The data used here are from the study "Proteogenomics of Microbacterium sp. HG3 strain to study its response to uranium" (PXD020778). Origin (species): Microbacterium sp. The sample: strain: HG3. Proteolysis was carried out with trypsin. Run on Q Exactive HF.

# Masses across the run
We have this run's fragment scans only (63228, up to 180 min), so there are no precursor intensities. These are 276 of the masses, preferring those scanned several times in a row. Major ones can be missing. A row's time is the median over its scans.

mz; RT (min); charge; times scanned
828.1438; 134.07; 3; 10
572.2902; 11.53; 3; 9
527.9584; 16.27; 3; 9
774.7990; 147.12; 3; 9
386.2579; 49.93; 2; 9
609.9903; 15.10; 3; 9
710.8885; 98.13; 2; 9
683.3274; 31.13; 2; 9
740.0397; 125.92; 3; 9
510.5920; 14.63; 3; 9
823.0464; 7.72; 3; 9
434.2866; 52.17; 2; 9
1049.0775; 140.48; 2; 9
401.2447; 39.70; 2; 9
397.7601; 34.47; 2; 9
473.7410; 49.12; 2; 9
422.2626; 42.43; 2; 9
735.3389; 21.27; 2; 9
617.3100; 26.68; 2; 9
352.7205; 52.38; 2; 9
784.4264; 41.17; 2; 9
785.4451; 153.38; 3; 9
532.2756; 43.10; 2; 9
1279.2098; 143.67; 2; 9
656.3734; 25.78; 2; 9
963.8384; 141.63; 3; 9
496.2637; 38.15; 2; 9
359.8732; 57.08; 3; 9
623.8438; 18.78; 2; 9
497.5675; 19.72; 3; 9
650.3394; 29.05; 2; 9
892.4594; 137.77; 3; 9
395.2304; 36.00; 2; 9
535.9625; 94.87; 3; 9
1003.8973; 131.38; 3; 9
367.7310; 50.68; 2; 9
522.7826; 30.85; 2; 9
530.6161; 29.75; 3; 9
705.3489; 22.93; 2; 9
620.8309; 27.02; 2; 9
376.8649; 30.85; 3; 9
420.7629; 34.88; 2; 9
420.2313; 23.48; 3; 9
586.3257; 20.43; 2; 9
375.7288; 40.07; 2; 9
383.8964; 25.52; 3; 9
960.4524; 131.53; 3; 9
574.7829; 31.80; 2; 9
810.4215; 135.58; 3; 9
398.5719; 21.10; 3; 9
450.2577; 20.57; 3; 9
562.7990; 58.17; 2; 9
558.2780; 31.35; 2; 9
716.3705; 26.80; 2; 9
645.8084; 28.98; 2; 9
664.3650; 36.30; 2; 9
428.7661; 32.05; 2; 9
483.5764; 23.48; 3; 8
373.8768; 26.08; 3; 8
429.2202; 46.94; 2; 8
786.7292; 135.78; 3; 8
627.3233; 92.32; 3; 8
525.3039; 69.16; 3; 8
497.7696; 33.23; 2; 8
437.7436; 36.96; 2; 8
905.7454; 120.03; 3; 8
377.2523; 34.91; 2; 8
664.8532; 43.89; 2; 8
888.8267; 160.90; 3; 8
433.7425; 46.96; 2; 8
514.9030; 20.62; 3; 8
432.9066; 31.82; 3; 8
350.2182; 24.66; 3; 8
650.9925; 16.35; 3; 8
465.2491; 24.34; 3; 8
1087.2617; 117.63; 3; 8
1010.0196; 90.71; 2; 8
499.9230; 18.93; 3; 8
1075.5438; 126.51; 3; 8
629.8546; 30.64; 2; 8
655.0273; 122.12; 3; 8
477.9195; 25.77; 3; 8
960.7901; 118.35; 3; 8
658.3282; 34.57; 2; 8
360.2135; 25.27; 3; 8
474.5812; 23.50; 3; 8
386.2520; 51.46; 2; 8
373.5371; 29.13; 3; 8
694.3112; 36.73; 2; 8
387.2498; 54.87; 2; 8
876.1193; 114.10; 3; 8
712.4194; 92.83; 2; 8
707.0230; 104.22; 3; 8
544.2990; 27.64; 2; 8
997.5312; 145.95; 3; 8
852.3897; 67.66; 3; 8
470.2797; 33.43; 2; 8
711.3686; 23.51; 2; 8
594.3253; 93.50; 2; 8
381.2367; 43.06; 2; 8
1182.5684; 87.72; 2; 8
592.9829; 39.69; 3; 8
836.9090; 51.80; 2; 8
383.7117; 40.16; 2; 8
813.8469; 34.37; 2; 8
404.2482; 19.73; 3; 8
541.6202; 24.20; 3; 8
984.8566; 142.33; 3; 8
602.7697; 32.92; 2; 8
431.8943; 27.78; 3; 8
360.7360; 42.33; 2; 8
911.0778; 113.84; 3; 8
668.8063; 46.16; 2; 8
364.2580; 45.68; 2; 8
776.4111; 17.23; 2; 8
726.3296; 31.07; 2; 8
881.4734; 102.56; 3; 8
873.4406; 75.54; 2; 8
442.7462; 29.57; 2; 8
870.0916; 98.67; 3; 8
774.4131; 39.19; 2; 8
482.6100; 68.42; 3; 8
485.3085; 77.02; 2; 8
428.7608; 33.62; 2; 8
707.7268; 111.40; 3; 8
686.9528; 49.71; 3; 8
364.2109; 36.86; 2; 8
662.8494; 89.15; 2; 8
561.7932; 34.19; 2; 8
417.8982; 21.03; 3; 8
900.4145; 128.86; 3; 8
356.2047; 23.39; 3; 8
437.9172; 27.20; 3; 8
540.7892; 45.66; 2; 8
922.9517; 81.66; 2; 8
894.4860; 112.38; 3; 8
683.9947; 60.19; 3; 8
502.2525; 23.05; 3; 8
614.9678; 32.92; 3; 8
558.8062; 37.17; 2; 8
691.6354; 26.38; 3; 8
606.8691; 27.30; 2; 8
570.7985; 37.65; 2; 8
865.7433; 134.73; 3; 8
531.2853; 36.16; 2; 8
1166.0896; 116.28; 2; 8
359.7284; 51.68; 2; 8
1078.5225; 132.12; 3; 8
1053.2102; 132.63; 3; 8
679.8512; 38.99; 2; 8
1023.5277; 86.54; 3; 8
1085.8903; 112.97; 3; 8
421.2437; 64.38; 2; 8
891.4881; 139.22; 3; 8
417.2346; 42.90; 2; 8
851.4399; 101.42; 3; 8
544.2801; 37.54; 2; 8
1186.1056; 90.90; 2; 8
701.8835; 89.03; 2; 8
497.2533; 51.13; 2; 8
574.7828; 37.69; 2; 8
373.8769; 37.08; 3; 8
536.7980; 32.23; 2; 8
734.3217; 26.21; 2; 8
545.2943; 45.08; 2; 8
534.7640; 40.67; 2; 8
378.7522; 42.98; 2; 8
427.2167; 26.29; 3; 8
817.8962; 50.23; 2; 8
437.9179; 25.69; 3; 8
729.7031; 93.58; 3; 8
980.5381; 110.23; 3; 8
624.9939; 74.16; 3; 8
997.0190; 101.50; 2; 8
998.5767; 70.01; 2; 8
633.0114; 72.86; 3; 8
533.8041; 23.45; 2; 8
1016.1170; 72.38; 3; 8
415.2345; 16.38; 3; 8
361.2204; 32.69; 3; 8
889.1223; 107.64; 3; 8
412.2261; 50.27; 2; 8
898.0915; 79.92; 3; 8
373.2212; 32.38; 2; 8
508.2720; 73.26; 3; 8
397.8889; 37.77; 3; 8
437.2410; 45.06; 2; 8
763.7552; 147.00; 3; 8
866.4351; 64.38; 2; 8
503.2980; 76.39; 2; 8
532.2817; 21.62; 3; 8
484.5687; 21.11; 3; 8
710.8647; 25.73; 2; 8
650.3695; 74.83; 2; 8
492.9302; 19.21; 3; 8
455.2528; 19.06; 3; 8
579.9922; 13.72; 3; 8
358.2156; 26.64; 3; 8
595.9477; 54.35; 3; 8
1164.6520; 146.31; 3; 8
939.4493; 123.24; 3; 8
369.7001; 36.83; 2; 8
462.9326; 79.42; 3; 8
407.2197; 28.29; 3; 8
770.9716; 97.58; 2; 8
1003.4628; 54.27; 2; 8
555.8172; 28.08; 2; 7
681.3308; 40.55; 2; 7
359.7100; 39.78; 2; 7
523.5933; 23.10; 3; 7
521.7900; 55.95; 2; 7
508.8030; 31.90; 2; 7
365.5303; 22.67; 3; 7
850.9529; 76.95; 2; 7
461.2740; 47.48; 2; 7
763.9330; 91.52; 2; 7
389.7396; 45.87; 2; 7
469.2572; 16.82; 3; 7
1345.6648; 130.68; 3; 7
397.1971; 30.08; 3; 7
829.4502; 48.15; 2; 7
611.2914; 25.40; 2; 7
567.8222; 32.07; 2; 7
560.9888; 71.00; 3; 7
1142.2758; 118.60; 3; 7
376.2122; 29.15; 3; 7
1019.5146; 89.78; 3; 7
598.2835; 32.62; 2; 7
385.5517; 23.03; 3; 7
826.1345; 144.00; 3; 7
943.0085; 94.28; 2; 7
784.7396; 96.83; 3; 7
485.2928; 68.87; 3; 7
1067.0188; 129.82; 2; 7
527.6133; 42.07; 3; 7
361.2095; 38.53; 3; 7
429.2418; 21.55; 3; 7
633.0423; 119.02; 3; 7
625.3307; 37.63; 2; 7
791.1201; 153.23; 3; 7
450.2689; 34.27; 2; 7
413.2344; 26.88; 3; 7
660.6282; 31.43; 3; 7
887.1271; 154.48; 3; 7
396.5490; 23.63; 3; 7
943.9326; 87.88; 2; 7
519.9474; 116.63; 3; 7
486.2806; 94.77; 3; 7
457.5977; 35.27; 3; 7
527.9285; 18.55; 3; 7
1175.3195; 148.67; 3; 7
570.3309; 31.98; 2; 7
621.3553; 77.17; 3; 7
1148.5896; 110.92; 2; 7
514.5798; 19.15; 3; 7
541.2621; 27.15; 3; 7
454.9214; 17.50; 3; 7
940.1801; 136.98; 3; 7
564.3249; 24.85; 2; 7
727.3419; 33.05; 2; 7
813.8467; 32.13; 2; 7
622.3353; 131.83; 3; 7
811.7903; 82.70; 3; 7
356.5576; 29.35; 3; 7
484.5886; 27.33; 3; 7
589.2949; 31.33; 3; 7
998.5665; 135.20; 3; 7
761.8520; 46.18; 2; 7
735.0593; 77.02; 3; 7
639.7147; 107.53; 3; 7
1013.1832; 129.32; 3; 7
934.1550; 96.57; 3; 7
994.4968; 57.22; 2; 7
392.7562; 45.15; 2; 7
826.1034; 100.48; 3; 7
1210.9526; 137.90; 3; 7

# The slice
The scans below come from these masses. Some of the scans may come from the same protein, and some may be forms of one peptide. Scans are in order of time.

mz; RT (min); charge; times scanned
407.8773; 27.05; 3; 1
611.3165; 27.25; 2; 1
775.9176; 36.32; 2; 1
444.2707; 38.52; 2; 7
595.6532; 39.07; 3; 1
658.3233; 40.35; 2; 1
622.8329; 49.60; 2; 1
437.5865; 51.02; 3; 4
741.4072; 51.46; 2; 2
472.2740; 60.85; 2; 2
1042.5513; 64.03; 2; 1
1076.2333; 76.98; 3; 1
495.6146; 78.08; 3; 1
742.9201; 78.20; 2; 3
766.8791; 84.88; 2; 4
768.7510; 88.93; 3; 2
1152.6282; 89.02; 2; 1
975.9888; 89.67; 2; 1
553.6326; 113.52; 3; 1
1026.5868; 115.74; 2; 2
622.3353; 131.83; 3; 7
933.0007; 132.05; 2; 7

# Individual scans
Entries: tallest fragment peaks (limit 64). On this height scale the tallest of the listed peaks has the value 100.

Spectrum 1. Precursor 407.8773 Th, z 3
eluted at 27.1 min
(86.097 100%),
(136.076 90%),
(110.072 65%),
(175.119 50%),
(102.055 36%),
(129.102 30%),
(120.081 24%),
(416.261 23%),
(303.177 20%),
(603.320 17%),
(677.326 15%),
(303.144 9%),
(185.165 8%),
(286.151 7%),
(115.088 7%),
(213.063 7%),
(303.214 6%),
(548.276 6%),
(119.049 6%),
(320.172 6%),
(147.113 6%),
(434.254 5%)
ID: YRIDEELQR, probability 0.99
Ions assigned:
(86.097 100%) = imm(L/I),
(136.076 90%) = imm(Y),
(110.072 65%) = ?,
(175.119 50%) = y_1,
(102.055 36%) = imm(E),
(129.102 30%) = ?,
(120.081 24%) = ?,
(416.261 23%) = y_3,
(303.177 20%) = y_2,
(603.320 17%) = ?,
(677.326 15%) = b_5,
(303.144 9%) = b_2-NH3,
(185.165 8%) = ?,
(286.151 7%) = y_2-NH3,
(115.088 7%) = ?,
(213.063 7%) = ?,
(303.214 6%) = ?,
(548.276 6%) = ?,
(119.049 6%) = ?,
(320.172 6%) = b_2,
(147.113 6%) = ?,
(434.254 5%) = ?

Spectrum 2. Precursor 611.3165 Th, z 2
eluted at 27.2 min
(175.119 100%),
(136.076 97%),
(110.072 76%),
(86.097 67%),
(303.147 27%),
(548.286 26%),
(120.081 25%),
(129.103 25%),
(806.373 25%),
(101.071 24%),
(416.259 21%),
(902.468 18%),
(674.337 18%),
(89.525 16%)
ID: YRIDEELQR, probability 0.99
Ions assigned:
(175.119 100%) = y_1,
(136.076 97%) = imm(Y),
(110.072 76%) = ?,
(86.097 67%) = imm(L/I),
(303.147 27%) = b_2-NH3,
(548.286 26%) = b_4,
(120.081 25%) = ?,
(129.103 25%) = ?,
(806.373 25%) = b_6,
(101.071 24%) = imm(Q),
(416.259 21%) = y_3,
(902.468 18%) = y_7,
(674.337 18%) = y_5,
(89.525 16%) = ?

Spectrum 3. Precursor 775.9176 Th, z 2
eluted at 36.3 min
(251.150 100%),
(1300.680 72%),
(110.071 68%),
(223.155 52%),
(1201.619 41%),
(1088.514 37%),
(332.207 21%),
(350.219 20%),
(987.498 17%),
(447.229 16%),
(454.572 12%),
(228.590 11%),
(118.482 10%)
ID: HLVLTGPASIDSGQR, probability 0.90
Ions assigned:
(251.150 100%) = b_2,
(1300.680 72%) = y_13,
(110.071 68%) = imm(H),
(223.155 52%) = a_2,
(1201.619 41%) = y_12,
(1088.514 37%) = y_11,
(332.207 21%) = b_3-H2O,
(350.219 20%) = b_3,
(987.498 17%) = y_10,
(447.229 16%) = y_4,
(454.572 12%) = ?,
(228.590 11%) = ?,
(118.482 10%) = ?

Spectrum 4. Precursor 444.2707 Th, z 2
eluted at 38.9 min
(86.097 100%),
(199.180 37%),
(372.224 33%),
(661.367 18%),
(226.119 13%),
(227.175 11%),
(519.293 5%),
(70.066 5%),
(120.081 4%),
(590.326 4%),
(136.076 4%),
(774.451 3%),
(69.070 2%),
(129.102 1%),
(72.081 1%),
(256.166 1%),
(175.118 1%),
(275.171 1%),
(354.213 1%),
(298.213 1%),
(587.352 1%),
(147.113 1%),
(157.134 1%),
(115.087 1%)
ID: ILAAFPQK, probability 0.99
Ions assigned:
(86.097 100%) = imm(L/I),
(199.180 37%) = a_2,
(372.224 33%) = y_3,
(661.367 18%) = y_6,
(226.119 13%) = internal PQ,
(227.175 11%) = b_2,
(519.293 5%) = y_4,
(70.066 5%) = imm(P),
(120.081 4%) = imm(F),
(590.326 4%) = y_5,
(136.076 4%) = ?,
(774.451 3%) = y_7,
(69.070 2%) = ?,
(129.102 1%) = y_1-H2O,
(72.081 1%) = ?,
(256.166 1%) = internal LAA,
(175.118 1%) = ?,
(275.171 1%) = y_2,
(354.213 1%) = y_3-H2O,
(298.213 1%) = b_3,
(587.352 1%) = ?,
(147.113 1%) = y_1,
(157.134 1%) = ?,
(115.087 1%) = ?

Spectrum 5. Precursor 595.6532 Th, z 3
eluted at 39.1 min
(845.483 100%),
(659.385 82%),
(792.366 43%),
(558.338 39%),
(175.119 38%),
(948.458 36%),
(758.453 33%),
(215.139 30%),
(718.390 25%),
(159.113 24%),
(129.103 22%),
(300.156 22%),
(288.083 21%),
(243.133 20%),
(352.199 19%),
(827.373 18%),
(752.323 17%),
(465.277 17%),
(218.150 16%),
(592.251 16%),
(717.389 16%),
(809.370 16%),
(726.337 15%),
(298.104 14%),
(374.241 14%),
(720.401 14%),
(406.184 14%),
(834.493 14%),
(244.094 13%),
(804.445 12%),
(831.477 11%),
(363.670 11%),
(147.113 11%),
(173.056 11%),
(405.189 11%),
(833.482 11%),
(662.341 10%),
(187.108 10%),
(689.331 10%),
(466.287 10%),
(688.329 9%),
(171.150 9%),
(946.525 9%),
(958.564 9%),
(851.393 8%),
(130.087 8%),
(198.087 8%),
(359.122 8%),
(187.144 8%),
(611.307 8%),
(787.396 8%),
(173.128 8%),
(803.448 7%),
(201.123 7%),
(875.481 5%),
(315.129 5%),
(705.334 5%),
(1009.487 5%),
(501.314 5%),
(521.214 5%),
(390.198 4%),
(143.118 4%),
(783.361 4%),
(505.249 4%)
ID: M(+15.99)RHGLDTISVTGNVLR, probability 0.99
Ions assigned:
(845.483 100%) = y_8,
(659.385 82%) = y_6,
(792.366 43%) = ?,
(558.338 39%) = y_5,
(175.119 38%) = y_1,
(948.458 36%) = ?,
(758.453 33%) = y_7,
(215.139 30%) = ?,
(718.390 25%) = ?,
(159.113 24%) = ?,
(129.103 22%) = ?,
(300.156 22%) = ?,
(288.083 21%) = ?,
(243.133 20%) = ?,
(352.199 19%) = ?,
(827.373 18%) = b_7,
(752.323 17%) = ?,
(465.277 17%) = ?,
(218.150 16%) = ?,
(592.251 16%) = ?,
(717.389 16%) = ?,
(809.370 16%) = b_7-H2O,
(726.337 15%) = b_6,
(298.104 14%) = ?,
(374.241 14%) = ?,
(720.401 14%) = ?,
(406.184 14%) = ?,
(834.493 14%) = ?,
(244.094 13%) = ?,
(804.445 12%) = ?,
(831.477 11%) = ?,
(363.670 11%) = b_6++,
(147.113 11%) = ?,
(173.056 11%) = ?,
(405.189 11%) = b_7-H2O++,
(833.482 11%) = ?,
(662.341 10%) = b_6-CH4SO,
(187.108 10%) = ?,
(689.331 10%) = ?,
(466.287 10%) = ?,
(688.329 9%) = ?,
(171.150 9%) = ?,
(946.525 9%) = ?,
(958.564 9%) = y_9,
(851.393 8%) = ?,
(130.087 8%) = ?,
(198.087 8%) = ?,
(359.122 8%) = ?,
(187.144 8%) = ?,
(611.307 8%) = b_5,
(787.396 8%) = ?,
(173.128 8%) = ?,
(803.448 7%) = ?,
(201.123 7%) = ?,
(875.481 5%) = ?,
(315.129 5%) = ?,
(705.334 5%) = ?,
(1009.487 5%) = b_9-H2O,
(501.314 5%) = y_4,
(521.214 5%) = ?,
(390.198 4%) = ?,
(143.118 4%) = ?,
(783.361 4%) = ?,
(505.249 4%) = b_9-H2O++
Probable co-eluting peptide: ITHLPTGLVVSM(+15.99)QNEK (3+, m/z 594.99): y_1 147.113, b_2 215.139, b_3 352.199, y_3 390.198, b_7 720.401, y_6 752.323, b_8 833.482, y_7 851.393

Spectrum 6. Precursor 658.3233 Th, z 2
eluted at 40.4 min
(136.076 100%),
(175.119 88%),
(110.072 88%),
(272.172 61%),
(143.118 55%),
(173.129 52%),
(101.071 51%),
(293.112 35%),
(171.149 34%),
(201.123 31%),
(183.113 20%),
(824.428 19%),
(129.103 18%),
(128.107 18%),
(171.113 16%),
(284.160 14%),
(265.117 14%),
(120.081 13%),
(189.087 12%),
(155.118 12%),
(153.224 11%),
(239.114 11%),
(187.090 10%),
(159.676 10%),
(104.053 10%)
ID: unknown

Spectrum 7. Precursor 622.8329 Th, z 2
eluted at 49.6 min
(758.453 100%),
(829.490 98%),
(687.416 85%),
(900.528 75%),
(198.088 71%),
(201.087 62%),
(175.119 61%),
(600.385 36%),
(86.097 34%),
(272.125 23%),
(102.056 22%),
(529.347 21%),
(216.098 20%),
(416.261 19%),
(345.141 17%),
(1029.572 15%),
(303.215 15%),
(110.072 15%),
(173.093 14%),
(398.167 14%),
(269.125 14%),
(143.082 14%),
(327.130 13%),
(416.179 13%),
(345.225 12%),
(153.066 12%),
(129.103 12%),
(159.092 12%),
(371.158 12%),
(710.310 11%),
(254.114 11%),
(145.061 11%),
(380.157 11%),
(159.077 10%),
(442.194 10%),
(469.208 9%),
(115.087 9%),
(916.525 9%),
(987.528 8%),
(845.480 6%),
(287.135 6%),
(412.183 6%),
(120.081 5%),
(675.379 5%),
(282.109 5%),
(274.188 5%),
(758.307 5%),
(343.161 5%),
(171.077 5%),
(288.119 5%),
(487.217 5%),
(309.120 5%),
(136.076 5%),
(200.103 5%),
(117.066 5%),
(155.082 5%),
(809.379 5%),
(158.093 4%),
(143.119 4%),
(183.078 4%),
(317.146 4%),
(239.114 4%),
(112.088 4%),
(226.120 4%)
ID: GSAEAAASALAAVR, probability 0.99
Ions assigned:
(758.453 100%) = y_8,
(829.490 98%) = y_9,
(687.416 85%) = y_7,
(900.528 75%) = y_10,
(198.088 71%) = b_3-H2O,
(201.087 62%) = internal AE,
(175.119 61%) = y_1,
(600.385 36%) = y_6,
(86.097 34%) = imm(L/I),
(272.125 23%) = internal AEA,
(102.056 22%) = imm(E),
(529.347 21%) = y_5,
(216.098 20%) = b_3,
(416.261 19%) = y_4,
(345.141 17%) = b_4,
(1029.572 15%) = y_11,
(303.215 15%) = ?,
(110.072 15%) = ?,
(173.093 14%) = internal AE-CO,
(398.167 14%) = b_5-H2O,
(269.125 14%) = ?,
(143.082 14%) = internal AA,
(327.130 13%) = b_4-H2O,
(416.179 13%) = b_5,
(345.225 12%) = y_3,
(153.066 12%) = ?,
(129.103 12%) = ?,
(159.092 12%) = ?,
(371.158 12%) = ?,
(710.310 11%) = ?,
(254.114 11%) = internal AEA-H2O,
(145.061 11%) = b_2,
(380.157 11%) = ?,
(159.077 10%) = internal SA,
(442.194 10%) = ?,
(469.208 9%) = b_6-H2O,
(115.087 9%) = internal AA-CO,
(916.525 9%) = ?,
(987.528 8%) = ?,
(845.480 6%) = ?,
(287.135 6%) = ?,
(412.183 6%) = ?,
(120.081 5%) = ?,
(675.379 5%) = ?,
(282.109 5%) = ?,
(274.188 5%) = y_2,
(758.307 5%) = ?,
(343.161 5%) = internal AEAA,
(171.077 5%) = ?,
(288.119 5%) = internal SAE,
(487.217 5%) = b_6,
(309.120 5%) = ?,
(136.076 5%) = ?,
(200.103 5%) = ?,
(117.066 5%) = a_2,
(155.082 5%) = ?,
(809.379 5%) = ?,
(158.093 4%) = y_1-NH3,
(143.119 4%) = ?,
(183.078 4%) = internal AE-H2O,
(317.146 4%) = a_4,
(239.114 4%) = ?,
(112.088 4%) = imm(R-NH3),
(226.120 4%) = ?

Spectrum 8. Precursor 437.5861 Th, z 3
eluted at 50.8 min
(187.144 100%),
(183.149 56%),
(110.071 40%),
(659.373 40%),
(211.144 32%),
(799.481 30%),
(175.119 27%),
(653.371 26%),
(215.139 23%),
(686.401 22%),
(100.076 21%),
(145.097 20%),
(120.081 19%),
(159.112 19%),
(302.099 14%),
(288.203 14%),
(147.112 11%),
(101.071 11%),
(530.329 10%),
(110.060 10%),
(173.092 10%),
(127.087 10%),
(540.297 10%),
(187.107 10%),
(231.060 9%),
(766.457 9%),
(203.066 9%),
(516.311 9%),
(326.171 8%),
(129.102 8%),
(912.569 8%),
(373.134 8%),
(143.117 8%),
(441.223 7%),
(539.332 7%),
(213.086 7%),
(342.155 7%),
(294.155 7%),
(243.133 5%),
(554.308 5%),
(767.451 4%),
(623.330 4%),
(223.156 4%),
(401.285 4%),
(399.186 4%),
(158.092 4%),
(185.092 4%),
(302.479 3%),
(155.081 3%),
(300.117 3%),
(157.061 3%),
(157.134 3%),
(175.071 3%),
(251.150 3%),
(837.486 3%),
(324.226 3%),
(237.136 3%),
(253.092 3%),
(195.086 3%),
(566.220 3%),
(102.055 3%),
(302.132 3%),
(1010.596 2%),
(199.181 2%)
ID: VSDPIIFGHVVK, probability 0.99
Ions assigned:
(187.144 100%) = ?,
(183.149 56%) = ?,
(110.071 40%) = imm(H),
(659.373 40%) = ?,
(211.144 32%) = ?,
(799.481 30%) = y_7,
(175.119 27%) = ?,
(653.371 26%) = ?,
(215.139 23%) = ?,
(686.401 22%) = y_6,
(100.076 21%) = ?,
(145.097 20%) = ?,
(120.081 19%) = imm(F),
(159.112 19%) = a_2,
(302.099 14%) = ?,
(288.203 14%) = ?,
(147.112 11%) = y_1,
(101.071 11%) = ?,
(530.329 10%) = ?,
(110.060 10%) = ?,
(173.092 10%) = ?,
(127.087 10%) = ?,
(540.297 10%) = ?,
(187.107 10%) = b_2,
(231.060 9%) = ?,
(766.457 9%) = ?,
(203.066 9%) = ?,
(516.311 9%) = ?,
(326.171 8%) = internal DPI,
(129.102 8%) = y_1-H2O,
(912.569 8%) = y_8,
(373.134 8%) = ?,
(143.117 8%) = ?,
(441.223 7%) = internal FGHV,
(539.332 7%) = y_5,
(213.086 7%) = ?,
(342.155 7%) = internal FGH,
(294.155 7%) = internal GHV,
(243.133 5%) = ?,
(554.308 5%) = y_10-NH3++,
(767.451 4%) = ?,
(623.330 4%) = ?,
(223.156 4%) = ?,
(401.285 4%) = ?,
(399.186 4%) = b_4,
(158.092 4%) = ?,
(185.092 4%) = ?,
(302.479 3%) = ?,
(155.081 3%) = ?,
(300.117 3%) = internal SDP,
(157.061 3%) = ?,
(157.134 3%) = ?,
(175.071 3%) = ?,
(251.150 3%) = ?,
(837.486 3%) = ?,
(324.226 3%) = internal PII,
(237.136 3%) = ?,
(253.092 3%) = ?,
(195.086 3%) = ?,
(566.220 3%) = ?,
(102.055 3%) = ?,
(302.132 3%) = b_3,
(1010.596 2%) = ?,
(199.181 2%) = ?

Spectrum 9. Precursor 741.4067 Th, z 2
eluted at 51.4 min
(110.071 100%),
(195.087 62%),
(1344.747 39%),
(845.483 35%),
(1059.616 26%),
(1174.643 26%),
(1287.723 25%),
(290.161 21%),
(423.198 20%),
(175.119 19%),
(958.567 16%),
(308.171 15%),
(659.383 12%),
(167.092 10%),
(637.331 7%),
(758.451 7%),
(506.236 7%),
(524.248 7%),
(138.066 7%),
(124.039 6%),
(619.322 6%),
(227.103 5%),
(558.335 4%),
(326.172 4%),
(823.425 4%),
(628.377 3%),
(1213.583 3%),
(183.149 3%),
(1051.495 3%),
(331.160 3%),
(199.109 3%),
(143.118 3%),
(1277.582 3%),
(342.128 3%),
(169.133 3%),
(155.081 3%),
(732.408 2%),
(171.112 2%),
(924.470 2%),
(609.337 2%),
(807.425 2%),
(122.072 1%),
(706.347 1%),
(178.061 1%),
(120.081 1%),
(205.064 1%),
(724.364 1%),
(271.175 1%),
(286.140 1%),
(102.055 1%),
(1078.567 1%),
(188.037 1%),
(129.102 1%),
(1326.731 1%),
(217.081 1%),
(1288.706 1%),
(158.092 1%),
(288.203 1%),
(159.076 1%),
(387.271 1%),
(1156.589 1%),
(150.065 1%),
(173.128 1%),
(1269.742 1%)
Compared with scan 5, the neutral mass is about 303.14 Da lighter. Shared peaks include that scan's y_1, y_5, y_6, y_7, y_8 and y_9. Shifted by that mass: that scan's b_5 to 308.171 (b_3 here), b_6 to 423.198 (b_4 here).
ID: HGLDTISVTGNVLR, probability 0.99
Ions assigned:
(110.071 100%) = imm(H),
(195.087 62%) = b_2,
(1344.747 39%) = y_13,
(845.483 35%) = y_8,
(1059.616 26%) = y_10,
(1174.643 26%) = y_11,
(1287.723 25%) = y_12,
(290.161 21%) = b_3-H2O,
(423.198 20%) = b_4,
(175.119 19%) = y_1,
(958.567 16%) = y_9,
(308.171 15%) = b_3,
(659.383 12%) = y_6,
(167.092 10%) = a_2,
(637.331 7%) = b_6,
(758.451 7%) = y_7,
(506.236 7%) = b_5-H2O,
(524.248 7%) = b_5,
(138.066 7%) = ?,
(124.039 6%) = ?,
(619.322 6%) = b_6-H2O,
(227.103 5%) = ?,
(558.335 4%) = y_5,
(326.172 4%) = ?,
(823.425 4%) = b_8,
(628.377 3%) = ?,
(1213.583 3%) = ?,
(183.149 3%) = ?,
(1051.495 3%) = ?,
(331.160 3%) = ?,
(199.109 3%) = ?,
(143.118 3%) = internal GL-CO,
(1277.582 3%) = ?,
(342.128 3%) = ?,
(169.133 3%) = ?,
(155.081 3%) = ?,
(732.408 2%) = precursor-H2O++,
(171.112 2%) = internal GL,
(924.470 2%) = b_9,
(609.337 2%) = a_6,
(807.425 2%) = ?,
(122.072 1%) = ?,
(706.347 1%) = b_7-H2O,
(178.061 1%) = ?,
(120.081 1%) = ?,
(205.064 1%) = ?,
(724.364 1%) = b_7,
(271.175 1%) = y_2-NH3,
(286.140 1%) = internal GLD,
(102.055 1%) = ?,
(1078.567 1%) = ?,
(188.037 1%) = ?,
(129.102 1%) = ?,
(1326.731 1%) = y_13-H2O,
(217.081 1%) = internal DT,
(1288.706 1%) = ?,
(158.092 1%) = y_1-NH3,
(288.203 1%) = y_2,
(159.076 1%) = internal TG,
(387.271 1%) = y_3,
(1156.589 1%) = ?,
(150.065 1%) = ?,
(173.128 1%) = ?,
(1269.742 1%) = ?

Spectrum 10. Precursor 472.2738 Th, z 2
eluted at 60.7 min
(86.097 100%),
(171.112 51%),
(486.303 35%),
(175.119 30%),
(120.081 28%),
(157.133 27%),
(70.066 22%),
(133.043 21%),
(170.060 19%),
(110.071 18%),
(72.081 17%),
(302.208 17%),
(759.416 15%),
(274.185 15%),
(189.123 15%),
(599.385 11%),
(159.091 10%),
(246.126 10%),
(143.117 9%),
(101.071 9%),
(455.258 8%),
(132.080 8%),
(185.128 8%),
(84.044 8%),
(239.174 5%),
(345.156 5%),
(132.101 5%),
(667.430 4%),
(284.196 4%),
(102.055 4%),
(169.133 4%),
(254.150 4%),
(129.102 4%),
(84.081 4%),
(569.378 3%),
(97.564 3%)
ID: ALC(+57.02)LPTLR, probability 0.95
Ions assigned:
(86.097 100%) = imm(L/I),
(171.112 51%) = ?,
(486.303 35%) = y_4,
(175.119 30%) = y_1,
(120.081 28%) = ?,
(157.133 27%) = a_2,
(70.066 22%) = imm(P),
(133.043 21%) = imm(C(cam)),
(170.060 19%) = ?,
(110.071 18%) = ?,
(72.081 17%) = ?,
(302.208 17%) = ?,
(759.416 15%) = y_6,
(274.185 15%) = ?,
(189.123 15%) = ?,
(599.385 11%) = y_5,
(159.091 10%) = ?,
(246.126 10%) = ?,
(143.117 9%) = ?,
(101.071 9%) = ?,
(455.258 8%) = ?,
(132.080 8%) = ?,
(185.128 8%) = b_2,
(84.044 8%) = ?,
(239.174 5%) = ?,
(345.156 5%) = b_3,
(132.101 5%) = ?,
(667.430 4%) = ?,
(284.196 4%) = ?,
(102.055 4%) = ?,
(169.133 4%) = ?,
(254.150 4%) = ?,
(129.102 4%) = ?,
(84.081 4%) = ?,
(569.378 3%) = ?,
(97.564 3%) = ?

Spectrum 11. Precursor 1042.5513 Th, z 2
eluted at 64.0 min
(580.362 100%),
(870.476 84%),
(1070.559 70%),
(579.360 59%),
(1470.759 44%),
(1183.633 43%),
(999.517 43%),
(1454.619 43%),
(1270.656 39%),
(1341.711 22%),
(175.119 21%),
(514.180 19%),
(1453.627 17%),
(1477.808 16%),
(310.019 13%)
ID: AVAATTVEASLAEPTANGLAAR, probability 0.90
Ions assigned:
(580.362 100%) = ?,
(870.476 84%) = y_9,
(1070.559 70%) = y_11,
(579.360 59%) = ?,
(1470.759 44%) = y_15,
(1183.633 43%) = y_12,
(999.517 43%) = y_10,
(1454.619 43%) = ?,
(1270.656 39%) = y_13,
(1341.711 22%) = y_14,
(175.119 21%) = y_1,
(514.180 19%) = ?,
(1453.627 17%) = ?,
(1477.808 16%) = ?,
(310.019 13%) = ?

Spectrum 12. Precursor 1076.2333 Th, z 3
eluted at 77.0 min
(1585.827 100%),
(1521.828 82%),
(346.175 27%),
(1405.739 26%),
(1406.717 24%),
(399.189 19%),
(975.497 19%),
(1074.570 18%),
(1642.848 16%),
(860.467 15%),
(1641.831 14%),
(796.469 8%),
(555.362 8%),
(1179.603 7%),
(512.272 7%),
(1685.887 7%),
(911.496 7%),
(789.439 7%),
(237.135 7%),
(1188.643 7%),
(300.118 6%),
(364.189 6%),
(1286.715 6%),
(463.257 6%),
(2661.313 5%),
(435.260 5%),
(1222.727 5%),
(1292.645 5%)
ID: LSYVNSDKGITNLHVPSDVIVDASM(+15.99)PALVR, probability 0.90
Ions assigned:
(1585.827 100%) = y_15,
(1521.828 82%) = y_15-CH4SO,
(346.175 27%) = b_3-H2O,
(1405.739 26%) = b_13,
(1406.717 24%) = ?,
(399.189 19%) = internal VPSD,
(975.497 19%) = y_9,
(1074.570 18%) = y_10,
(1642.848 16%) = ?,
(860.467 15%) = y_8,
(1641.831 14%) = ?,
(796.469 8%) = y_8-CH4SO,
(555.362 8%) = y_5,
(1179.603 7%) = ?,
(512.272 7%) = internal PSDVI,
(1685.887 7%) = ?,
(911.496 7%) = y_17++,
(789.439 7%) = y_7,
(237.135 7%) = internal HV,
(1188.643 7%) = ?,
(300.118 6%) = internal PSD,
(364.189 6%) = b_3,
(1286.715 6%) = y_12,
(463.257 6%) = b_4,
(2661.313 5%) = ?,
(435.260 5%) = a_4,
(1222.727 5%) = y_12-CH4SO,
(1292.645 5%) = b_12

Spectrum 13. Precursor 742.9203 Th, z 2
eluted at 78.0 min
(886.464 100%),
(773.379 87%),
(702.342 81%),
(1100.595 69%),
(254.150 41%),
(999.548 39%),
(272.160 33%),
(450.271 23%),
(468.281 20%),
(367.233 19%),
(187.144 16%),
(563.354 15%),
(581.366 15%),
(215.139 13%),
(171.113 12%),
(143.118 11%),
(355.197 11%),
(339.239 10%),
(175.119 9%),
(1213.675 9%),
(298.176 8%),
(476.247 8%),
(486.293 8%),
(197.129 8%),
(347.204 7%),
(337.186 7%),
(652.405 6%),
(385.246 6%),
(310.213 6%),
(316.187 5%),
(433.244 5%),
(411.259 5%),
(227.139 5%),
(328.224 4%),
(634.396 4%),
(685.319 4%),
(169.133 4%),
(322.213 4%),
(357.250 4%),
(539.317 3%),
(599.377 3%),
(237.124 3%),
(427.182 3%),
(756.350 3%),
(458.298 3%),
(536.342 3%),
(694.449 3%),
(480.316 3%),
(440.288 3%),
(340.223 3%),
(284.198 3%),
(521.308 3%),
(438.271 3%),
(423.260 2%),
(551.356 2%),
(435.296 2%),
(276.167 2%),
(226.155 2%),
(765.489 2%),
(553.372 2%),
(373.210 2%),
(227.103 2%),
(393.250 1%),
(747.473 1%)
ID: GLTITILAPEEATR, probability 0.50 or GLTLTILAPEEATR, probability 0.50
Ions assigned (first sequence):
(886.464 100%) = y_8,
(773.379 87%) = y_7,
(702.342 81%) = y_6,
(1100.595 69%) = y_10,
(254.150 41%) = b_3-H2O,
(999.548 39%) = y_9,
(272.160 33%) = b_3,
(450.271 23%) = ?,
(468.281 20%) = b_5-H2O,
(367.233 19%) = b_4-H2O,
(187.144 16%) = internal LT-CO,
(563.354 15%) = ?,
(581.366 15%) = b_6-H2O,
(215.139 13%) = internal LT,
(171.113 12%) = b_2,
(143.118 11%) = a_2,
(355.197 11%) = ?,
(339.239 10%) = ?,
(175.119 9%) = y_1,
(1213.675 9%) = y_11,
(298.176 8%) = internal TIT-H2O,
(476.247 8%) = y_4,
(486.293 8%) = b_5,
(197.129 8%) = internal LT-H2O,
(347.204 7%) = y_3,
(337.186 7%) = ?,
(652.405 6%) = ?,
(385.246 6%) = b_4,
(310.213 6%) = internal LTI-H2O,
(316.187 5%) = internal TIT,
(433.244 5%) = ?,
(411.259 5%) = ?,
(227.139 5%) = ?,
(328.224 4%) = internal LTI,
(634.396 4%) = ?,
(685.319 4%) = y_6-NH3,
(169.133 4%) = ?,
(322.213 4%) = ?,
(357.250 4%) = a_4,
(539.317 3%) = ?,
(599.377 3%) = b_6,
(237.124 3%) = ?,
(427.182 3%) = internal APEE,
(756.350 3%) = y_7-NH3,
(458.298 3%) = a_5,
(536.342 3%) = ?,
(694.449 3%) = b_7-H2O,
(480.316 3%) = ?,
(440.288 3%) = ?,
(340.223 3%) = ?,
(284.198 3%) = ?,
(521.308 3%) = ?,
(438.271 3%) = ?,
(423.260 2%) = ?,
(551.356 2%) = ?,
(435.296 2%) = ?,
(276.167 2%) = y_2,
(226.155 2%) = ?,
(765.489 2%) = b_8-H2O,
(553.372 2%) = ?,
(373.210 2%) = ?,
(227.103 2%) = internal PE,
(393.250 1%) = ?,
(747.473 1%) = ?

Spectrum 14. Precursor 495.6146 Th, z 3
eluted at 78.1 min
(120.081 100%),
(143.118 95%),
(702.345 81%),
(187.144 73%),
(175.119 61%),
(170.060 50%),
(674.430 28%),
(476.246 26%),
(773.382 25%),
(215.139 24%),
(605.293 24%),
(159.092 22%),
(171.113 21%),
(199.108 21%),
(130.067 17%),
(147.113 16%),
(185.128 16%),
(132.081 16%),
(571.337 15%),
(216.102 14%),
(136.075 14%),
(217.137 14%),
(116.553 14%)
ID: GLTITILAPEEATR, probability 0.45 or GLTLTILAPEEATR, probability 0.45
Ions assigned (first sequence):
(120.081 100%) = ?,
(143.118 95%) = a_2,
(702.345 81%) = y_6,
(187.144 73%) = internal LT-CO,
(175.119 61%) = y_1,
(170.060 50%) = ?,
(674.430 28%) = ?,
(476.246 26%) = y_4,
(773.382 25%) = y_7,
(215.139 24%) = internal LT,
(605.293 24%) = y_5,
(159.092 22%) = ?,
(171.113 21%) = b_2,
(199.108 21%) = ?,
(130.067 17%) = ?,
(147.113 16%) = ?,
(185.128 16%) = internal LA,
(132.081 16%) = ?,
(571.337 15%) = ?,
(216.102 14%) = ?,
(136.075 14%) = ?,
(217.137 14%) = ?,
(116.553 14%) = ?

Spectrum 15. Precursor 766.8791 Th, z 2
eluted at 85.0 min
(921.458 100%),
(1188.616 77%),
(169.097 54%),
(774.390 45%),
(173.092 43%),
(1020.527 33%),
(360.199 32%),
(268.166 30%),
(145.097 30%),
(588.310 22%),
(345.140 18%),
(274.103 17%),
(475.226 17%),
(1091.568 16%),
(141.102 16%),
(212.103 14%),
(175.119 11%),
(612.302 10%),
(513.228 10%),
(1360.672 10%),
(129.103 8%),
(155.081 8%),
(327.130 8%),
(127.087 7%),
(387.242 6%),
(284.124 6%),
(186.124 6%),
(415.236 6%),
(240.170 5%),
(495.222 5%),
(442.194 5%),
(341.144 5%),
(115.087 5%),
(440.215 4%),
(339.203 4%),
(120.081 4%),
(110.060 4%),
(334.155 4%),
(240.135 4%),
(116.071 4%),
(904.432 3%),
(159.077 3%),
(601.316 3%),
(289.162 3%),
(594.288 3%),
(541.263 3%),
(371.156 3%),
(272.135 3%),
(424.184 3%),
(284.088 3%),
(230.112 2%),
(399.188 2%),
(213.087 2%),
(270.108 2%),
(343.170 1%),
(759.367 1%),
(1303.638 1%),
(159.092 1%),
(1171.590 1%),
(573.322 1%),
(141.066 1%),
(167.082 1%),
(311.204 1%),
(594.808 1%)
ID: ATGDPAVFWLDANR, probability 0.99
Ions assigned:
(921.458 100%) = y_7,
(1188.616 77%) = y_10,
(169.097 54%) = internal PA,
(774.390 45%) = y_6,
(173.092 43%) = b_2,
(1020.527 33%) = y_8,
(360.199 32%) = y_3,
(268.166 30%) = internal PAV,
(145.097 30%) = a_2,
(588.310 22%) = y_5,
(345.140 18%) = b_4,
(274.103 17%) = internal TGD,
(475.226 17%) = y_4,
(1091.568 16%) = y_9,
(141.102 16%) = internal PA-CO,
(212.103 14%) = b_3-H2O,
(175.119 11%) = y_1,
(612.302 10%) = b_7,
(513.228 10%) = b_6,
(1360.672 10%) = y_12,
(129.103 8%) = ?,
(155.081 8%) = b_2-H2O,
(327.130 8%) = b_4-H2O,
(127.087 7%) = ?,
(387.242 6%) = ?,
(284.124 6%) = internal DPA,
(186.124 6%) = ?,
(415.236 6%) = internal PAVF,
(240.170 5%) = ?,
(495.222 5%) = b_6-H2O,
(442.194 5%) = b_5,
(341.144 5%) = internal GDPA,
(115.087 5%) = ?,
(440.215 4%) = ?,
(339.203 4%) = ?,
(120.081 4%) = imm(F),
(110.060 4%) = ?,
(334.155 4%) = internal FW,
(240.135 4%) = ?,
(116.071 4%) = ?,
(904.432 3%) = y_7-NH3,
(159.077 3%) = internal TG,
(601.316 3%) = internal PAVFW,
(289.162 3%) = y_2,
(594.288 3%) = b_7-H2O,
(541.263 3%) = ?,
(371.156 3%) = internal TGDP,
(272.135 3%) = y_2-NH3,
(424.184 3%) = b_5-H2O,
(284.088 3%) = ?,
(230.112 2%) = b_3,
(399.188 2%) = ?,
(213.087 2%) = internal DP,
(270.108 2%) = internal GDP,
(343.170 1%) = y_3-NH3,
(759.367 1%) = b_8,
(1303.638 1%) = y_11,
(159.092 1%) = imm(W),
(1171.590 1%) = y_10-NH3,
(573.322 1%) = ?,
(141.066 1%) = internal TG-H2O,
(167.082 1%) = ?,
(311.204 1%) = ?,
(594.808 1%) = y_10++

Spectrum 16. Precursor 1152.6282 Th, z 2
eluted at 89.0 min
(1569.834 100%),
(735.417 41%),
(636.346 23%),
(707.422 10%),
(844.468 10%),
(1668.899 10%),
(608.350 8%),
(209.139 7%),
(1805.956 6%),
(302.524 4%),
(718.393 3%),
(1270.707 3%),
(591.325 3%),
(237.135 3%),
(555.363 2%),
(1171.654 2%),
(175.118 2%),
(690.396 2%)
ID: GITNLHVPSDVIVDASMPALVR, probability 0.90
Ions assigned:
(1569.834 100%) = y_15,
(735.417 41%) = b_7,
(636.346 23%) = b_6,
(707.422 10%) = a_7,
(844.468 10%) = y_8,
(1668.899 10%) = y_16,
(608.350 8%) = a_6,
(209.139 7%) = internal HV-CO,
(1805.956 6%) = y_17,
(302.524 4%) = ?,
(718.393 3%) = b_7-NH3,
(1270.707 3%) = y_12,
(591.325 3%) = ?,
(237.135 3%) = internal HV,
(555.363 2%) = y_5,
(1171.654 2%) = y_11,
(175.118 2%) = y_1,
(690.396 2%) = ?

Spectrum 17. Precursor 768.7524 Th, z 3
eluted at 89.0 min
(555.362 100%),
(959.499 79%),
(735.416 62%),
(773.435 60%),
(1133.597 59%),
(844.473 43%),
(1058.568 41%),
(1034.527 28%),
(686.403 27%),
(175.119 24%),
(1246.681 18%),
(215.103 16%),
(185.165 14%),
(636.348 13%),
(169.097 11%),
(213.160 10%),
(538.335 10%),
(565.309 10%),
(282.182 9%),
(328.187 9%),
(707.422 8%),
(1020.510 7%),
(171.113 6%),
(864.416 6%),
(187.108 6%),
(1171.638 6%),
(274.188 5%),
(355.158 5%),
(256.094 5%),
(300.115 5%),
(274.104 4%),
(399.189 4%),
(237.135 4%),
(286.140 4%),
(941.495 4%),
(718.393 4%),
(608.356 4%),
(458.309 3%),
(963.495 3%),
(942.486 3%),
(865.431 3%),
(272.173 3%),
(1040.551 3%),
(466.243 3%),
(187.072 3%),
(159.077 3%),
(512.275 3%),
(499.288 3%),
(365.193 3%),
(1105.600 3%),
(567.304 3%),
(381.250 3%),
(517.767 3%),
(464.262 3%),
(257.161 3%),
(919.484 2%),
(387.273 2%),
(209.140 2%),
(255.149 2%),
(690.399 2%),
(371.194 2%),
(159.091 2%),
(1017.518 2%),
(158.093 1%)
The same neutral mass as scan 16, in a different charge state and at about the same time. Shared peaks include that scan's b_6, b_7, y_1, y_5 and y_8.
ID: GITNLHVPSDVIVDASMPALVR, probability 0.99
Ions assigned:
(555.362 100%) = y_5,
(959.499 79%) = y_9,
(735.416 62%) = b_7,
(773.435 60%) = y_7,
(1133.597 59%) = b_11,
(844.473 43%) = y_8,
(1058.568 41%) = y_10,
(1034.527 28%) = b_10,
(686.403 27%) = y_6,
(175.119 24%) = y_1,
(1246.681 18%) = b_12,
(215.103 16%) = internal DV,
(185.165 14%) = internal VI-CO,
(636.348 13%) = b_6,
(169.097 11%) = internal PA,
(213.160 10%) = internal VI,
(538.335 10%) = y_5-NH3,
(565.309 10%) = ?,
(282.182 9%) = internal PAL,
(328.187 9%) = internal DVI,
(707.422 8%) = a_7,
(1020.510 7%) = ?,
(171.113 6%) = b_2,
(864.416 6%) = ?,
(187.108 6%) = internal DV-CO,
(1171.638 6%) = ?,
(274.188 5%) = y_2,
(355.158 5%) = ?,
(256.094 5%) = internal DAS-H2O,
(300.115 5%) = ?,
(274.104 4%) = internal DAS,
(399.189 4%) = internal VPSD,
(237.135 4%) = internal HV,
(286.140 4%) = internal VDA,
(941.495 4%) = y_9-H2O,
(718.393 4%) = b_7-NH3,
(608.356 4%) = a_6,
(458.309 3%) = y_4,
(963.495 3%) = ?,
(942.486 3%) = ?,
(865.431 3%) = ?,
(272.173 3%) = ?,
(1040.551 3%) = y_10-H2O,
(466.243 3%) = internal TNLH,
(187.072 3%) = internal DA,
(159.077 3%) = internal AS,
(512.275 3%) = internal PSDVI,
(499.288 3%) = b_5,
(365.193 3%) = internal NLH,
(1105.600 3%) = a_11,
(567.304 3%) = b_11++,
(381.250 3%) = internal PALV,
(517.767 3%) = b_10++,
(464.262 3%) = internal NLHV,
(257.161 3%) = y_2-NH3,
(919.484 2%) = ?,
(387.273 2%) = y_3,
(209.140 2%) = internal HV-CO,
(255.149 2%) = ?,
(690.399 2%) = ?,
(371.194 2%) = ?,
(159.091 2%) = ?,
(1017.518 2%) = ?,
(158.093 1%) = y_1-NH3

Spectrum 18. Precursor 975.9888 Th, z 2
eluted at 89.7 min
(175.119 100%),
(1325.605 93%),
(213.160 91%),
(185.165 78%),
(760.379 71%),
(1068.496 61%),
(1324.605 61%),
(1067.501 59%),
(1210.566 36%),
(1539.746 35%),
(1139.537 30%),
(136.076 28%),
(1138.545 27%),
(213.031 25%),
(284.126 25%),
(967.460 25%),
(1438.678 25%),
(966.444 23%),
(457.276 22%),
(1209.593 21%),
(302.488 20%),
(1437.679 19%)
ID: VLAETLDAATGTFLEEDR, probability 0.90
Ions assigned:
(175.119 100%) = y_1,
(1325.605 93%) = y_12 M+1,
(213.160 91%) = b_2,
(185.165 78%) = a_2,
(760.379 71%) = ?,
(1068.496 61%) = y_9 M+1,
(1324.605 61%) = y_12,
(1067.501 59%) = y_9,
(1210.566 36%) = ?,
(1539.746 35%) = ?,
(1139.537 30%) = ?,
(136.076 28%) = ?,
(1138.545 27%) = y_10,
(213.031 25%) = ?,
(284.126 25%) = ?,
(967.460 25%) = precursor-NH3++,
(1438.678 25%) = y_13 M+1,
(966.444 23%) = y_8,
(457.276 22%) = ?,
(1209.593 21%) = y_11,
(302.488 20%) = ?,
(1437.679 19%) = y_13

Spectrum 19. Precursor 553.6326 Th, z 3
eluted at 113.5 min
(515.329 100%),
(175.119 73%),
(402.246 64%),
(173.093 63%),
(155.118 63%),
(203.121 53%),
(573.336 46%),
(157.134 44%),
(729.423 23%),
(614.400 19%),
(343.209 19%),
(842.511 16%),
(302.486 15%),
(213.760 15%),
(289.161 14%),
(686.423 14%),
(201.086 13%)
ID: VMTAVDEALDVLINR, probability 0.99
Ions assigned:
(515.329 100%) = y_4,
(175.119 73%) = y_1,
(402.246 64%) = y_3,
(173.093 63%) = internal TA,
(155.118 63%) = ?,
(203.121 53%) = a_2,
(573.336 46%) = ?,
(157.134 44%) = ?,
(729.423 23%) = y_6,
(614.400 19%) = y_5,
(343.209 19%) = ?,
(842.511 16%) = y_7,
(302.486 15%) = ?,
(213.760 15%) = ?,
(289.161 14%) = y_2,
(686.423 14%) = ?,
(201.086 13%) = internal EA

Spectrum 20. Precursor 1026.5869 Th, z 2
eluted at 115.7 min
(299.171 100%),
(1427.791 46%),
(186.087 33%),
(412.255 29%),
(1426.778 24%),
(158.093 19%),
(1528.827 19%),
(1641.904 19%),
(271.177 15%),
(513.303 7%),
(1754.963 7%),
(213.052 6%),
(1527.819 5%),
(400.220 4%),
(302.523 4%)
ID: NAIIITPSADLDLAVADLVK, probability 0.90
Ions assigned:
(299.171 100%) = b_3,
(1427.791 46%) = ?,
(186.087 33%) = b_2,
(412.255 29%) = b_4,
(1426.778 24%) = y_14,
(158.093 19%) = a_2,
(1528.827 19%) = ?,
(1641.904 19%) = ?,
(271.177 15%) = a_3,
(513.303 7%) = ?,
(1754.963 7%) = ?,
(213.052 6%) = ?,
(1527.819 5%) = y_15,
(400.220 4%) = ?,
(302.523 4%) = ?

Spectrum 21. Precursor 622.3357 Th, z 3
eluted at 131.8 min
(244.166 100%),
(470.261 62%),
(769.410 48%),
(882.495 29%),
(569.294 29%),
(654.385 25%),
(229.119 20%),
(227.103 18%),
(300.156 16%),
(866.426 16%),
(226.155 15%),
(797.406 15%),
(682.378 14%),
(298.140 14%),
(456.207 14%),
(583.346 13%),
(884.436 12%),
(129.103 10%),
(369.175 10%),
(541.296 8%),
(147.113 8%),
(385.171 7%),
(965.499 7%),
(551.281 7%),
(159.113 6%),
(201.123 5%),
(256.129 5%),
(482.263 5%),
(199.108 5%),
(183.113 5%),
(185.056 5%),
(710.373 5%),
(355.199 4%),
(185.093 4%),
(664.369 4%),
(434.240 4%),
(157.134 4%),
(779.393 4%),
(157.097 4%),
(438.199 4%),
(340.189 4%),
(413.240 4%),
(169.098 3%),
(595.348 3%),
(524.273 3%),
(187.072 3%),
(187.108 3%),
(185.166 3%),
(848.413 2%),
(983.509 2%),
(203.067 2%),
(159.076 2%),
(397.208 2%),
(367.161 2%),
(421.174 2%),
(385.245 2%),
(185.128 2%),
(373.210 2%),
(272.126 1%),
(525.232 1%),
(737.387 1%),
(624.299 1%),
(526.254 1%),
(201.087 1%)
ID: SPAEALLDSVLDALPEPK, probability 0.99
Ions assigned:
(244.166 100%) = y_2,
(470.261 62%) = y_4,
(769.410 48%) = y_7,
(882.495 29%) = y_8,
(569.294 29%) = b_6,
(654.385 25%) = y_6,
(229.119 20%) = internal LD,
(227.103 18%) = internal PE,
(300.156 16%) = internal LDA,
(866.426 16%) = b_9-H2O,
(226.155 15%) = y_2-H2O,
(797.406 15%) = b_8,
(682.378 14%) = b_7,
(298.140 14%) = internal PAE,
(456.207 14%) = b_5,
(583.346 13%) = y_5,
(884.436 12%) = b_9,
(129.103 10%) = y_1-H2O,
(369.175 10%) = internal PAEA,
(541.296 8%) = a_6,
(147.113 8%) = y_1,
(385.171 7%) = b_4,
(965.499 7%) = b_10-H2O,
(551.281 7%) = b_6-H2O,
(159.113 6%) = ?,
(201.123 5%) = internal LD-CO,
(256.129 5%) = b_3,
(482.263 5%) = internal PAEAL,
(199.108 5%) = internal PE-CO,
(183.113 5%) = ?,
(185.056 5%) = internal DS-H2O,
(710.373 5%) = ?,
(355.199 4%) = y_3-H2O,
(185.093 4%) = b_2,
(664.369 4%) = b_7-H2O,
(434.240 4%) = ?,
(157.134 4%) = internal AL-CO,
(779.393 4%) = b_8-H2O,
(157.097 4%) = a_2,
(438.199 4%) = b_5-H2O,
(340.189 4%) = internal LPE,
(413.240 4%) = internal ALLD,
(169.098 3%) = internal PA,
(595.348 3%) = internal PAEALL,
(524.273 3%) = ?,
(187.072 3%) = internal DA,
(187.108 3%) = y_3++,
(185.166 3%) = ?,
(848.413 2%) = ?,
(983.509 2%) = b_10,
(203.067 2%) = internal DS,
(159.076 2%) = internal DA-CO,
(397.208 2%) = internal DALP,
(367.161 2%) = b_4-H2O,
(421.174 2%) = ?,
(385.245 2%) = ?,
(185.128 2%) = internal AL,
(373.210 2%) = y_3,
(272.126 1%) = internal AEA,
(525.232 1%) = ?,
(737.387 1%) = ?,
(624.299 1%) = ?,
(526.254 1%) = ?,
(201.087 1%) = internal AE

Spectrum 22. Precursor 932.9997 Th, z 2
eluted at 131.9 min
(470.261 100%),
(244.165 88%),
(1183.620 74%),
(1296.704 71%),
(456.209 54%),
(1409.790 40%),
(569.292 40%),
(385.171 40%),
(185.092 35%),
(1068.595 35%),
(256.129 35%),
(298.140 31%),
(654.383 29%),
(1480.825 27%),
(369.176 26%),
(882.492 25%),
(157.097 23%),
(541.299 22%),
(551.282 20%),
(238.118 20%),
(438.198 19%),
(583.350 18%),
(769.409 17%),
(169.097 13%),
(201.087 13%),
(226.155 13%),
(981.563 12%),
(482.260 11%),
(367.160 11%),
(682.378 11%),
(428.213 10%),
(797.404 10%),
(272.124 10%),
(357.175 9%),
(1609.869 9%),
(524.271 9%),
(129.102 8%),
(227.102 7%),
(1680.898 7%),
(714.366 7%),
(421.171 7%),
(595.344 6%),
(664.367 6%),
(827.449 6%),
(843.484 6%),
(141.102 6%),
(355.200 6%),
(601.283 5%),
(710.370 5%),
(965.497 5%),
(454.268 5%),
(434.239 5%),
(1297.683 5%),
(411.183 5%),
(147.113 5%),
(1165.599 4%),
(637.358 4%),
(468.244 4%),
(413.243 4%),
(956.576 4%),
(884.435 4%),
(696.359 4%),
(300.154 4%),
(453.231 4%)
The same neutral mass as scan 21, at another charge and at about the same time. The peaks in common include that scan's b_9, y_1, y_2, y_4, y_5, y_6, y_7 and y_8.
ID: SPAEALLDSVLDALPEPK, probability 0.99
Ions assigned:
(470.261 100%) = y_4,
(244.165 88%) = y_2,
(1183.620 74%) = y_11,
(1296.704 71%) = y_12,
(456.209 54%) = b_5,
(1409.790 40%) = y_13,
(569.292 40%) = b_6,
(385.171 40%) = b_4,
(185.092 35%) = b_2,
(1068.595 35%) = y_10,
(256.129 35%) = b_3,
(298.140 31%) = internal PAE,
(654.383 29%) = y_6,
(1480.825 27%) = y_14,
(369.176 26%) = internal PAEA,
(882.492 25%) = y_8,
(157.097 23%) = a_2,
(541.299 22%) = a_6,
(551.282 20%) = b_6-H2O,
(238.118 20%) = b_3-H2O,
(438.198 19%) = b_5-H2O,
(583.350 18%) = y_5,
(769.409 17%) = y_7,
(169.097 13%) = internal PA,
(201.087 13%) = internal AE,
(226.155 13%) = y_2-H2O,
(981.563 12%) = y_9,
(482.260 11%) = internal PAEAL,
(367.160 11%) = b_4-H2O,
(682.378 11%) = b_7,
(428.213 10%) = a_5,
(797.404 10%) = b_8,
(272.124 10%) = internal AEA,
(357.175 9%) = a_4,
(1609.869 9%) = y_15,
(524.271 9%) = ?,
(129.102 8%) = y_1-H2O,
(227.102 7%) = internal PE,
(1680.898 7%) = y_16,
(714.366 7%) = ?,
(421.171 7%) = ?,
(595.344 6%) = internal PAEALL,
(664.367 6%) = b_7-H2O,
(827.449 6%) = ?,
(843.484 6%) = ?,
(141.102 6%) = internal PA-CO,
(355.200 6%) = y_3-H2O,
(601.283 5%) = ?,
(710.370 5%) = ?,
(965.497 5%) = b_10-H2O,
(454.268 5%) = ?,
(434.239 5%) = ?,
(1297.683 5%) = ?,
(411.183 5%) = ?,
(147.113 5%) = y_1,
(1165.599 4%) = y_11-H2O,
(637.358 4%) = y_6-NH3,
(468.244 4%) = ?,
(413.243 4%) = ?,
(956.576 4%) = ?,
(884.435 4%) = b_9,
(696.359 4%) = ?,
(300.154 4%) = internal LDA,
(453.231 4%) = y_4-NH3

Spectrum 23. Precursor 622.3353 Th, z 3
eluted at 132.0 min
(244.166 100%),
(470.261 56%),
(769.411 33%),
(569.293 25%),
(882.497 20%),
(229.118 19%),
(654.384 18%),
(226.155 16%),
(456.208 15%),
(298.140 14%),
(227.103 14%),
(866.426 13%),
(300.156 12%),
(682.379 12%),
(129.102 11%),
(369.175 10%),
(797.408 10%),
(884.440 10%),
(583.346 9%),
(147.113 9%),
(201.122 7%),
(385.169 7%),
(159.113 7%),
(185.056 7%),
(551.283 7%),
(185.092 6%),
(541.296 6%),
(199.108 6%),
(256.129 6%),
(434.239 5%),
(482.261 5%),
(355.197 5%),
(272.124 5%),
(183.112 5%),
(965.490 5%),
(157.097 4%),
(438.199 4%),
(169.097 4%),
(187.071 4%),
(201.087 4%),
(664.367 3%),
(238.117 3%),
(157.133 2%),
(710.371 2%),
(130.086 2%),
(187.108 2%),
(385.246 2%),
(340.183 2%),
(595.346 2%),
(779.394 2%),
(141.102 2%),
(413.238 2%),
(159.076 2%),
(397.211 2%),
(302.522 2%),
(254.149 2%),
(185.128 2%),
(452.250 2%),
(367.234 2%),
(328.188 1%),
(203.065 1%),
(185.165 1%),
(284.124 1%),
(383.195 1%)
The same neutral mass as scan 22, at another charge and at about the same time. Shared peaks include that scan's b_9, y_1, y_2, y_4, y_5, y_6, y_7 and y_8.
ID: SPAEALLDSVLDALPEPK, probability 0.99
Ions assigned:
(244.166 100%) = y_2,
(470.261 56%) = y_4,
(769.411 33%) = y_7,
(569.293 25%) = b_6,
(882.497 20%) = y_8,
(229.118 19%) = internal LD,
(654.384 18%) = y_6,
(226.155 16%) = y_2-H2O,
(456.208 15%) = b_5,
(298.140 14%) = internal PAE,
(227.103 14%) = internal PE,
(866.426 13%) = b_9-H2O,
(300.156 12%) = internal LDA,
(682.379 12%) = b_7,
(129.102 11%) = y_1-H2O,
(369.175 10%) = internal PAEA,
(797.408 10%) = b_8,
(884.440 10%) = b_9,
(583.346 9%) = y_5,
(147.113 9%) = y_1,
(201.122 7%) = internal LD-CO,
(385.169 7%) = b_4,
(159.113 7%) = ?,
(185.056 7%) = internal DS-H2O,
(551.283 7%) = b_6-H2O,
(185.092 6%) = b_2,
(541.296 6%) = a_6,
(199.108 6%) = internal PE-CO,
(256.129 6%) = b_3,
(434.239 5%) = ?,
(482.261 5%) = internal PAEAL,
(355.197 5%) = y_3-H2O,
(272.124 5%) = internal AEA,
(183.112 5%) = ?,
(965.490 5%) = b_10-H2O,
(157.097 4%) = a_2,
(438.199 4%) = b_5-H2O,
(169.097 4%) = internal PA,
(187.071 4%) = internal DA,
(201.087 4%) = internal AE,
(664.367 3%) = b_7-H2O,
(238.117 3%) = b_3-H2O,
(157.133 2%) = internal AL-CO,
(710.371 2%) = ?,
(130.086 2%) = y_1-NH3,
(187.108 2%) = y_3++,
(385.246 2%) = ?,
(340.183 2%) = ?,
(595.346 2%) = internal PAEALL,
(779.394 2%) = b_8-H2O,
(141.102 2%) = internal PA-CO,
(413.238 2%) = internal ALLD,
(159.076 2%) = internal DA-CO,
(397.211 2%) = internal DALP,
(302.522 2%) = ?,
(254.149 2%) = ?,
(185.128 2%) = internal AL,
(452.250 2%) = y_4-H2O,
(367.234 2%) = ?,
(328.188 1%) = internal VLD,
(203.065 1%) = internal DS,
(185.165 1%) = ?,
(284.124 1%) = ?,
(383.195 1%) = ?

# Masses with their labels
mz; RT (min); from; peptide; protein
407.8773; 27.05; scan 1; YRIDEELQR; Magnesium and cobalt transport protein CorA (A0ACD4B5Y4)
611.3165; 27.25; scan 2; YRIDEELQR; Magnesium and cobalt transport protein CorA (A0ACD4B5Y4)
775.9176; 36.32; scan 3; HLVLTGPASIDSGQR; flgK
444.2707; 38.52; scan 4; ILAAFPQK; NADP-dependent isocitrate dehydrogenase (A0ACD4B8W8)
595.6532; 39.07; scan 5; M(+15.99)RHGLDTISVTGNVLR; NADP-dependent isocitrate dehydrogenase (A0ACD4B8W8)
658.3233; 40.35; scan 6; unknown; -
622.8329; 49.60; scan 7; GSAEAAASALAAVR; -
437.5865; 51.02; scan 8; VSDPIIFGHVVK; NADP-dependent isocitrate dehydrogenase (A0ACD4B8W8)
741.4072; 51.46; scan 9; HGLDTISVTGNVLR; NADP-dependent isocitrate dehydrogenase (A0ACD4B8W8)
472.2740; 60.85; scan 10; ALC(+57.02)LPTLR; -
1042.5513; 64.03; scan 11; AVAATTVEASLAEPTANGLAAR; flgK
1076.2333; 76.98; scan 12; LSYVNSDKGITNLHVPSDVIVDASM(+15.99)PALVR; a variant or close relative of NADP-dependent isocitrate dehydrogenase (A0ACD4B8W8)
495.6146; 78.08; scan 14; GLTITILAPEEATR (I or L uncertain); NADP-dependent isocitrate dehydrogenase (A0ACD4B8W8)
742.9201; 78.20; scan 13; GLTITILAPEEATR (I or L uncertain); NADP-dependent isocitrate dehydrogenase (A0ACD4B8W8)
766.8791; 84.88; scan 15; ATGDPAVFWLDANR; NADP-dependent isocitrate dehydrogenase (A0ACD4B8W8)
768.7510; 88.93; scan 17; GITNLHVPSDVIVDASMPALVR; a variant or close relative of NADP-dependent isocitrate dehydrogenase (A0ACD4B8W8)
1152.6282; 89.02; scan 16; GITNLHVPSDVIVDASMPALVR; a variant or close relative of NADP-dependent isocitrate dehydrogenase (A0ACD4B8W8)
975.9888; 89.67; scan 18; VLAETLDAATGTFLEEDR; NADP-dependent isocitrate dehydrogenase (A0ACD4B8W8)
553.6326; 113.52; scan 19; VMTAVDEALDVLINR; flgK
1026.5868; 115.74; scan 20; NAIIITPSADLDLAVADLVK; -
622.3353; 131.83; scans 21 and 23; SPAEALLDSVLDALPEPK; -
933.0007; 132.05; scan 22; SPAEALLDSVLDALPEPK; -

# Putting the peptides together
- Scans 3, 11 and 19: 3 peptides of Flagellar hook-associated protein 1 (flgK, A0AAD3ZXY3, Microbacterium maritypicum). These scans cover residues 96-117, 248-262 and 449-463 of its 469 residues.
- Scans 4, 5, 8, 9, 12, 13, 14, 15, 16, 17 and 18: 9 peptides of NADP-dependent isocitrate dehydrogenase (NMQ05_05555, A0ACD4B8W8, Microbacterium maritypicum) or of its close relatives.